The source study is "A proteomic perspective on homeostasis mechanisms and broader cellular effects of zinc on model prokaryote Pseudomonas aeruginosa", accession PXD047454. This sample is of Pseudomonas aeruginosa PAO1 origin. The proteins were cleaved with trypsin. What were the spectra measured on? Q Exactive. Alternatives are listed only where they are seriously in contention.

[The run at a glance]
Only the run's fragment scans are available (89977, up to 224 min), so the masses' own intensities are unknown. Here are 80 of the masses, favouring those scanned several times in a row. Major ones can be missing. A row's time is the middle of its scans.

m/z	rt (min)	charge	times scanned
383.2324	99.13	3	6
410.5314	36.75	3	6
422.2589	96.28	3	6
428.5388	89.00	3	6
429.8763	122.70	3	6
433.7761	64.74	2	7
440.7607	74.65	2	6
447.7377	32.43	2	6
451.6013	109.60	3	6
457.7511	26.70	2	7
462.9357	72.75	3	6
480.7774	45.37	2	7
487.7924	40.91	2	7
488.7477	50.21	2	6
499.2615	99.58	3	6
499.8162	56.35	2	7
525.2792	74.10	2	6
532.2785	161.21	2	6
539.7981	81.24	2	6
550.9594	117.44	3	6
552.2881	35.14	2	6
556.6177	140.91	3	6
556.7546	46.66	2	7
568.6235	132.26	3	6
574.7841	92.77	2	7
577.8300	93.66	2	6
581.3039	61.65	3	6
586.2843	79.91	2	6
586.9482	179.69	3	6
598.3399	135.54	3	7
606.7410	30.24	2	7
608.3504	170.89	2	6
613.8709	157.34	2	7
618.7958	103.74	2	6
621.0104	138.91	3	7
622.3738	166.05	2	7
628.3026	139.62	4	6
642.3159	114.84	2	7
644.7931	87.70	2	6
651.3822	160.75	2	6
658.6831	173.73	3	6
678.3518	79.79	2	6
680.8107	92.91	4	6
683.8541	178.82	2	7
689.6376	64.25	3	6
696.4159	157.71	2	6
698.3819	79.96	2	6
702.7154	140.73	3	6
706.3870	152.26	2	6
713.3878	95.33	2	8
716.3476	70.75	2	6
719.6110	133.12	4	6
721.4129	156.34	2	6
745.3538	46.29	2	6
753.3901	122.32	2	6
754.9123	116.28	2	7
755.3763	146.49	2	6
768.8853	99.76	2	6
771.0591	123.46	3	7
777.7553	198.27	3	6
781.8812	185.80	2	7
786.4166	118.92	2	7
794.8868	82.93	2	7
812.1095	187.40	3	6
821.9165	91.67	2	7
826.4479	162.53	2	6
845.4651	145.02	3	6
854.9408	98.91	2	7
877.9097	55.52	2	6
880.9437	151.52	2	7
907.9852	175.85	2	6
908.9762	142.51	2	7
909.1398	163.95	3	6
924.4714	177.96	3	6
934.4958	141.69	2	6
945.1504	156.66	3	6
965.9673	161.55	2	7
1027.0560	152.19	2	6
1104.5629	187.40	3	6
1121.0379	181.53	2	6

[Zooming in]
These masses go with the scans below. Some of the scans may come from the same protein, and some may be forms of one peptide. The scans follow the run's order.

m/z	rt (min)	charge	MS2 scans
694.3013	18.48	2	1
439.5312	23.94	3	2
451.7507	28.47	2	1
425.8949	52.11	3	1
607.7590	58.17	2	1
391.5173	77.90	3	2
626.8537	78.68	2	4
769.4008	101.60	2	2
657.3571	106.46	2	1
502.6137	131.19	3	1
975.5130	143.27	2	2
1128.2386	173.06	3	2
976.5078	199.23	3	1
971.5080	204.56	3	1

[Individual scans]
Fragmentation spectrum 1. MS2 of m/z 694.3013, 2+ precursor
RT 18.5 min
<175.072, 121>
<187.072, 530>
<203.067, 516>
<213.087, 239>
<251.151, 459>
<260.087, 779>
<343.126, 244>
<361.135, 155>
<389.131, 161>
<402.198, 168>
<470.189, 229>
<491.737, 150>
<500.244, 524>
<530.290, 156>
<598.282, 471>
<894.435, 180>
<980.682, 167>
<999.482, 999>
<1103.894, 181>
Fragment assignments: 175.07 = a2, 187.07 = int GE, 203.07 = b2, 213.09 = int PD, 260.09 = b3, 361.14 = a4, 389.13 = b4, 402.20 = y4, 470.19 = int PDAGE, 491.74 = y10-NH3²⁺, 500.24 = y10²⁺, 530.29 = y5, 598.28 = int PDAGEK, 999.48 = y10
Top candidate: SDGEPDAGEKPAQS (highly likely, 90%)

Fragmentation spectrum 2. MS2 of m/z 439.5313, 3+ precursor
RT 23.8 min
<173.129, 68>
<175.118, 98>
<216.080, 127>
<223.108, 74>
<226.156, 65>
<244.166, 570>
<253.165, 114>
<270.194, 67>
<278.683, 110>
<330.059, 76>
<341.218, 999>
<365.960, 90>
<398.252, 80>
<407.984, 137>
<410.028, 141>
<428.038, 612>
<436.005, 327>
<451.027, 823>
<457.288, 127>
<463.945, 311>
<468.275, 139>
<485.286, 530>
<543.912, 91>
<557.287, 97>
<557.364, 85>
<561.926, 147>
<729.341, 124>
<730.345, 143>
Fragment assignments: nothing assigned
Top candidate: not identified

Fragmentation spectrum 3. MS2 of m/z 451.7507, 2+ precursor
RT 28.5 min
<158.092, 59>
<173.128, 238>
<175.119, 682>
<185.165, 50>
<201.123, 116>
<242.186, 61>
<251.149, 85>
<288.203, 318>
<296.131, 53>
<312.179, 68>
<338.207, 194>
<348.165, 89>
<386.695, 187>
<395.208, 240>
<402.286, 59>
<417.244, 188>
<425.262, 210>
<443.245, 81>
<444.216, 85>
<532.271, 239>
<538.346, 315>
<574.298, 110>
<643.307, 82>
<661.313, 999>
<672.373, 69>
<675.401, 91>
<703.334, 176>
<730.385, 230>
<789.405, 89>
Fragment assignments: 158.09 = y1-NH3, 175.12 = y1, 242.19 = b2, 288.20 = y2, 386.70 = y6-NH3²⁺, 395.21 = y6²⁺, 417.24 = y3, 532.27 = y4, 643.31 = y5-H2O, 661.31 = y5, 789.41 = y6
Top candidate: LKEDELR (almost certain, 99%)

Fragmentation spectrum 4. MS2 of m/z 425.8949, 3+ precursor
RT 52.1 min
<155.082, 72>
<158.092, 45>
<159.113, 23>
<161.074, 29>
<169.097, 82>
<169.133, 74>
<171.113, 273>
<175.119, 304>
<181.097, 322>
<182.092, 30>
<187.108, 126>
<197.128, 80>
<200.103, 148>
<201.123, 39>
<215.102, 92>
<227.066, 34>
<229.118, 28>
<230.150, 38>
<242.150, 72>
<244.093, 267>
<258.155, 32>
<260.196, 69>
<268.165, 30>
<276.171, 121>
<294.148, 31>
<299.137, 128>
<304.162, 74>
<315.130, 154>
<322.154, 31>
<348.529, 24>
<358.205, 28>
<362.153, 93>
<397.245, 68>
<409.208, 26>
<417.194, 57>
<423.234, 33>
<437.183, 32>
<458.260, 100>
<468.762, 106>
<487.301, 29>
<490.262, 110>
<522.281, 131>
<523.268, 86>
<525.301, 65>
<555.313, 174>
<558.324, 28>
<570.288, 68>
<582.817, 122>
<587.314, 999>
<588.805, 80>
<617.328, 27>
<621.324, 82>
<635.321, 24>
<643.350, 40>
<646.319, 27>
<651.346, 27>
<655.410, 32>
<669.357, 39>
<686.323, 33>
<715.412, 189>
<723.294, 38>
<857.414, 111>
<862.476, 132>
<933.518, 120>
Fragment assignments: 158.09 = y1-NH3, 175.12 = y1, 187.11 = a2, 200.10 = int QA, 201.12 = int VE-CO, 215.10 = b2, 229.12 = int VE, 244.09 = int DQ, 276.17 = int FK, 304.16 = y2, 315.13 = int DQA, 358.21 = y6²⁺, 423.23 = y7-NH3²⁺, 458.26 = y8-H2O²⁺, 490.26 = y4, 522.28 = y9-H2O²⁺, 570.29 = y5-NH3, 587.31 = y5, 588.81 = y10²⁺, 715.41 = y6, 862.48 = y7, 933.52 = y8
Top candidate: VDQAFKPSVER (almost certain, 99%)

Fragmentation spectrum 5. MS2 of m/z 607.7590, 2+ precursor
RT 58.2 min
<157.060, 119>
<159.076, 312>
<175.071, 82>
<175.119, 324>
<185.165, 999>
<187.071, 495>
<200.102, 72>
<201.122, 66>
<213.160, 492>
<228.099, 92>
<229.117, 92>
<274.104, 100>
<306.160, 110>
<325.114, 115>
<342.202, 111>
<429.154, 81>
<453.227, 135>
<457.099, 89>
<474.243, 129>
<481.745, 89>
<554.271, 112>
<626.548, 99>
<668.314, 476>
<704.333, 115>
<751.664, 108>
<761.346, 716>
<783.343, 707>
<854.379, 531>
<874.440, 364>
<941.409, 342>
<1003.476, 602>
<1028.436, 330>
Fragment assignments: 157.06 = int SS-H2O, 159.08 = a2, 175.07 = int SS, 175.12 = y1, 187.07 = b2, 274.10 = b3, 306.16 = y2, 453.23 = y3, 554.27 = y4, 668.31 = y5, 783.34 = y6, 854.38 = y7, 941.41 = y8, 1028.44 = y9
Top candidate: ADSSADNTFMR (almost certain, 99%)
Apparently also in the isolation window: LVELGTEQGNR, 2+, precursor 608.32. Ions: 213.16 = b2, 342.20 = b3, 474.24 = y4, 704.33 = y6, 761.35 = y7, 874.44 = y8, 1003.48 = y9

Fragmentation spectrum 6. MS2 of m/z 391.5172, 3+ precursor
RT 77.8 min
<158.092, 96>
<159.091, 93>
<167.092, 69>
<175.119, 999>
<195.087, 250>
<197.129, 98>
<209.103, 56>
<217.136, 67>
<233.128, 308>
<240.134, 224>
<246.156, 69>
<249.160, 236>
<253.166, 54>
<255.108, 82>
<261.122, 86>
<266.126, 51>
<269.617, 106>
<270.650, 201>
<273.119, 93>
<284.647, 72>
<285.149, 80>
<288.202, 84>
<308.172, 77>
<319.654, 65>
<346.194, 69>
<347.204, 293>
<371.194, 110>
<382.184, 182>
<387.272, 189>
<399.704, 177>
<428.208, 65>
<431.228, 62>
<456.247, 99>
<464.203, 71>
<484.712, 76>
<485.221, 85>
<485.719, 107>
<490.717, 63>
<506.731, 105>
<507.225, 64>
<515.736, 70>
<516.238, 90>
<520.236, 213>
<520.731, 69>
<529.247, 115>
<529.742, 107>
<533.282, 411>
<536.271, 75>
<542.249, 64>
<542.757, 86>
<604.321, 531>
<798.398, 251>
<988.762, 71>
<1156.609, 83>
Fragment assignments: nothing assigned
Top candidate: no peptide assigned

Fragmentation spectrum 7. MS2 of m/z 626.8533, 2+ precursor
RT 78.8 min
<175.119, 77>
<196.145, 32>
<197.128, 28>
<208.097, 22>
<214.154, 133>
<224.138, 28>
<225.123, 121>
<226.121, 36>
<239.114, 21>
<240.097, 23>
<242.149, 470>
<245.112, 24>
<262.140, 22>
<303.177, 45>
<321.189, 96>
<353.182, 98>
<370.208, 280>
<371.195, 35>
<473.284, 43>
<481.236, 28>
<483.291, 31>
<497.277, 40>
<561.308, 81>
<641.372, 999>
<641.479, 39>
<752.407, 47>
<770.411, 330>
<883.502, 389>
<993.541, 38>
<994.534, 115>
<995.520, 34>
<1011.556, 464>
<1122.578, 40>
Fragment assignments: 175.12 = y1, 214.15 = a2, 224.14 = b2-H2O, 225.12 = b2-NH3, 242.15 = b2, 303.18 = y3, 321.19 = y7²⁺, 353.18 = b3-NH3, 370.21 = b3, 371.20 = int QLE, 473.28 = y5, 483.29 = b4, 497.28 = y10-H2O²⁺, 561.31 = y11-H2O²⁺, 641.37 = y7, 752.41 = y8-H2O, 770.41 = y8, 883.50 = y9, 993.54 = y10-H2O, 994.53 = y10-NH3, 1011.56 = y10, 1122.58 = y11-NH3
Top candidate: IQQLEPAGIGAR (almost certain, 99%)

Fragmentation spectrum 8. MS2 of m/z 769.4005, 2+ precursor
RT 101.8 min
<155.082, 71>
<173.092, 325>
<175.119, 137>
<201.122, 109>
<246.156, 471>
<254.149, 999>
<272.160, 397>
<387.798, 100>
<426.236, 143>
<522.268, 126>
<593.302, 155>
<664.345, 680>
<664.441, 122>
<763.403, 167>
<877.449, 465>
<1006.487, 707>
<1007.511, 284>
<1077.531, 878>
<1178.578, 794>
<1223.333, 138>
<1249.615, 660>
Fragment assignments: nothing assigned
Top candidate: none found

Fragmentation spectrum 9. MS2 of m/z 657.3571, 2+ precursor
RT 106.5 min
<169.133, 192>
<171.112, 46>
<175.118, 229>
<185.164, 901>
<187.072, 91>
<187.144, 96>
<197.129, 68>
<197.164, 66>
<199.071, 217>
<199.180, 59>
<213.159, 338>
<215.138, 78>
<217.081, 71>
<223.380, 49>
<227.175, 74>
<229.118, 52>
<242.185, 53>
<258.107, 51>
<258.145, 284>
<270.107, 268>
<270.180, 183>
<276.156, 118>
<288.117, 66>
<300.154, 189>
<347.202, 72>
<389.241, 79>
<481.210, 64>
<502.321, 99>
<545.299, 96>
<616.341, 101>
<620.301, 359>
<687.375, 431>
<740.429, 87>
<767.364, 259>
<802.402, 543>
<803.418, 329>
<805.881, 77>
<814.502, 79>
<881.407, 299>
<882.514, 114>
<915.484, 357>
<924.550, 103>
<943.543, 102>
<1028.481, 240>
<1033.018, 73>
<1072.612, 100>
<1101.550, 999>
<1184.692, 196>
Fragment assignments: 171.11 = int IG, 175.12 = y1, 185.16 = a2, 187.07 = int GE, 213.16 = b2, 229.12 = int ID, 242.19 = a3, 258.11 = int DAA, 270.18 = b3, 300.15 = int IGE, 545.30 = y5, 616.34 = y6, 687.38 = y7, 802.40 = y8, 915.48 = y9, 1101.55 = y11
Top candidate: VIGEIDAAGLAER (almost certain, 99%)
Apparently also in the isolation window: KLQEQLALLEK, 2+, precursor 656.89. Ions: 276.16 = y2, 502.32 = y4, 740.43 = b6, 814.50 = y7, 924.55 = b8, 943.54 = y8, 1184.69 = y10

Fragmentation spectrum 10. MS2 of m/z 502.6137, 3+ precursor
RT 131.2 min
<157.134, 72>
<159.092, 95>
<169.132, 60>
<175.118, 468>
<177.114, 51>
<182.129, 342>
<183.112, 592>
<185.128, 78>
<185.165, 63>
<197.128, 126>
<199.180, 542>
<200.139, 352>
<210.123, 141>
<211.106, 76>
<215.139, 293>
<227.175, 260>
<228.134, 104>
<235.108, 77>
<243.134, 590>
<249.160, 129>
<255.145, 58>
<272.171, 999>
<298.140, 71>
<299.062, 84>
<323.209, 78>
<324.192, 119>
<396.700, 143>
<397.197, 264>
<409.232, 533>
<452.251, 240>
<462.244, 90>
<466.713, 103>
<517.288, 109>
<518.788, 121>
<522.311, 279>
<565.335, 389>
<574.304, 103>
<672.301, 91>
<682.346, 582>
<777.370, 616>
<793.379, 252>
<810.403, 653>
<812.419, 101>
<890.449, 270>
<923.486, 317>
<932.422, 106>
Fragment assignments: 175.12 = y1, 199.18 = int LI-CO, 200.14 = a2, 210.12 = b2-H2O, 211.11 = b2-NH3, 215.14 = int IE-CO, 227.18 = int LI, 228.13 = b2, 243.13 = int IE, 255.15 = y2-NH3, 272.17 = y2, 323.21 = b3-H2O, 324.19 = b3-NH3, 397.20 = y6-NH3²⁺, 409.23 = y3, 452.25 = b4-H2O, 462.24 = y7²⁺, 518.79 = y8²⁺, 522.31 = y4, 565.34 = b5-H2O, 574.30 = y9-H2O²⁺, 682.35 = y5, 793.38 = y6-NH3, 810.40 = y6, 923.49 = y7
Top candidate: QVIELIQC[+57.0215]LHPR (almost certain, 99%)

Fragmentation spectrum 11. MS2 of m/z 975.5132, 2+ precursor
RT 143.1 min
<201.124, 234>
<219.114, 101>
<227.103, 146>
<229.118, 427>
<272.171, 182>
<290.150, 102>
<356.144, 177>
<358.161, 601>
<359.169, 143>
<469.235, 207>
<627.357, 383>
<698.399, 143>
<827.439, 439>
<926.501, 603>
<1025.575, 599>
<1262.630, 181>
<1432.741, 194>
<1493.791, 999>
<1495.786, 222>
Fragment assignments: 201.12 = a2, 227.10 = int PE, 229.12 = b2, 356.14 = int PEE, 358.16 = b3, 627.36 = y6, 698.40 = y7, 827.44 = y8, 926.50 = y9, 1025.58 = y10, 1493.79 = y14
Top candidate: VEEVPEELVVEAPANIGR (highly likely, 90%)

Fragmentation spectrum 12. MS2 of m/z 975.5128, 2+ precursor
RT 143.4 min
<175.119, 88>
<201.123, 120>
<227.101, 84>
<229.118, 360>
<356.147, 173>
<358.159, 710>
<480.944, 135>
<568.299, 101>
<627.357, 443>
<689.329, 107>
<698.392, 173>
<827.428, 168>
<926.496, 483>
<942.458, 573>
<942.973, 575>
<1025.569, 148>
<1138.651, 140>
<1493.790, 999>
Same precursor as scan 11 and at about the same time. Recurring here: that scan's b2, b3, y6, y7, y8, y9, y10 and y14.
Fragment assignments: 175.12 = y1, 201.12 = a2, 227.10 = int PE, 229.12 = b2, 358.16 = b3, 568.30 = int PEELV, 627.36 = y6, 698.39 = y7, 827.43 = y8, 926.50 = y9, 1025.57 = y10, 1138.65 = y11, 1493.79 = y14
Top candidate: VEEVPEELVVEAPANIGR (almost certain, 99%)

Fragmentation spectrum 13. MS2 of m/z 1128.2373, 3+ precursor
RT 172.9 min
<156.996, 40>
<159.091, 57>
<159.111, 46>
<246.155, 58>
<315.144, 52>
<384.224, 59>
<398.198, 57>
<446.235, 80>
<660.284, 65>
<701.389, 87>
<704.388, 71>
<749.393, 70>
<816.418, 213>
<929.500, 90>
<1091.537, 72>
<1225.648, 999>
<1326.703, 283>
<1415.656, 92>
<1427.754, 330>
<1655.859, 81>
Fragment assignments: 159.09 = W immonium, 159.11 = a2, 246.16 = y2, 315.14 = int WQ, 446.24 = y4, 701.39 = y7, 749.39 = b8, 816.42 = y8, 929.50 = y9, 1225.65 = y12, 1326.70 = y13, 1427.75 = y14
Top candidate: SVPSIHAGPPSTPGEWQNLTTPAQLDAALAEAR (highly likely, 90%)

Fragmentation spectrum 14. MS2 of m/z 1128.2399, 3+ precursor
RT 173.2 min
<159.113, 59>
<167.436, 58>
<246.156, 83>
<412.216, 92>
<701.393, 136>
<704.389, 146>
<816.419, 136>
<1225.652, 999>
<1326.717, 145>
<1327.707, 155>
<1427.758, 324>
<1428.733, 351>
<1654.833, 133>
Same precursor as scan 13 and at about the same time. Shared peaks include that scan's y2, y7, y8, y12 and y14.
Fragment assignments: 159.11 = a2, 246.16 = y2, 701.39 = y7, 816.42 = y8, 1225.65 = y12, 1427.76 = y14
Top candidate: SVPSIHAGPPSTPGEWQNLTTPAQLDAALAEAR (about even, 60%)

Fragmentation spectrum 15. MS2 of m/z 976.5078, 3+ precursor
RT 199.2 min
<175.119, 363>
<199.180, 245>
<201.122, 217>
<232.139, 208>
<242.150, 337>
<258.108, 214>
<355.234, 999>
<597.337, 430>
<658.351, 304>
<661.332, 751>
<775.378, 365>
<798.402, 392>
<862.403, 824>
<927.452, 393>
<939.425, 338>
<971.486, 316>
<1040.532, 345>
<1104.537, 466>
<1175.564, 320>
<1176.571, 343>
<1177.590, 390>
Fragment assignments: 175.12 = y1, 199.18 = a2, 201.12 = int LS, 242.15 = int LQ, 258.11 = int QE, 355.23 = b3, 597.34 = y5-CH4SO, 661.33 = y5, 775.38 = y6, 862.40 = y7, 927.45 = y8-CH4SO, 1040.53 = y9-CH4SO, 1104.54 = y9, 1175.56 = y10, 1176.57 = y10 iso1
Top candidate: LLQLSTLDLQQEIQEALESNPM[+15.9949]LER (highly likely, 90%)

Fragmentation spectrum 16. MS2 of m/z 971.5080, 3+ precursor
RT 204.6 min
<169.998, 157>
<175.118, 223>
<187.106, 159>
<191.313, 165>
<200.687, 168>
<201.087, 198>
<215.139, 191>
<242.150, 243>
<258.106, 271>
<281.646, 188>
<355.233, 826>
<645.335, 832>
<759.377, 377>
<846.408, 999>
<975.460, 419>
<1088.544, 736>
Fragment assignments: 175.12 = y1, 201.09 = int EA, 215.14 = int TL, 242.15 = int LQ, 258.11 = int QE, 355.23 = b3, 645.34 = y5, 759.38 = y6, 846.41 = y7, 975.46 = y8, 1088.54 = y9
Top candidate: LLQLSTLDLQQEIQEALESNPMLER selected as M+1 (highly likely, 90%)

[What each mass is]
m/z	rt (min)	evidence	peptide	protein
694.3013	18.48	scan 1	SDGEPDAGEKPAQS	Probable major facilitator superfamily (MFS) transporter (Q9HUS6)
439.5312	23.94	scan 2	unassigned	-
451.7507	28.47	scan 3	LKEDELR	rpoN
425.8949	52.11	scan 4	VDQAFKPSVER	dsbD1
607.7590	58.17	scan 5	ADSSADNTFMR	rpoN
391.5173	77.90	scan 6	unassigned	-
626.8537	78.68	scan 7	IQQLEPAGIGAR	rpoN
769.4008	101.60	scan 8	unassigned	-
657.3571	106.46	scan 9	VIGEIDAAGLAER	dsbD1
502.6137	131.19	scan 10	QVIELIQC[+57.0215]LHPR	rpoN
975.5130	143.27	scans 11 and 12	VEEVPEELVVEAPANIGR	Probable major facilitator superfamily (MFS) transporter (Q9HUS6)
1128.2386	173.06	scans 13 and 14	SVPSIHAGPPSTPGEWQNLTTPAQLDAALAEAR	dsbD1
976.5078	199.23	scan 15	LLQLSTLDLQQEIQEALESNPM[+15.9949]LER	rpoN
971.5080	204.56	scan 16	LLQLSTLDLQQEIQEALESNPMLER selected as M+1	rpoN

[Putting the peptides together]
- Scans 1, 11 and 12: 2 peptides of Probable major facilitator superfamily (MFS) transporter (PA4887, Q9HUS6). These scans cover residues 407-438 of its 438 residues.
- Scans 3, 5, 7, 10, 15 and 16: 5 peptides of RNA polymerase sigma-54 factor (rpoN, P49988). These scans cover residues 25-49, 202-213, 261-279 and 330-340 of its 497 residues.
- Scans 4, 9 and 13: 3 peptides of Thiol:disulfide interchange protein DsbD 1 (dsbD1, Q9HUW5). These scans cover residues 41-51, 457-489 and 571-583 of its 591 residues. Scan 14 may belong here too.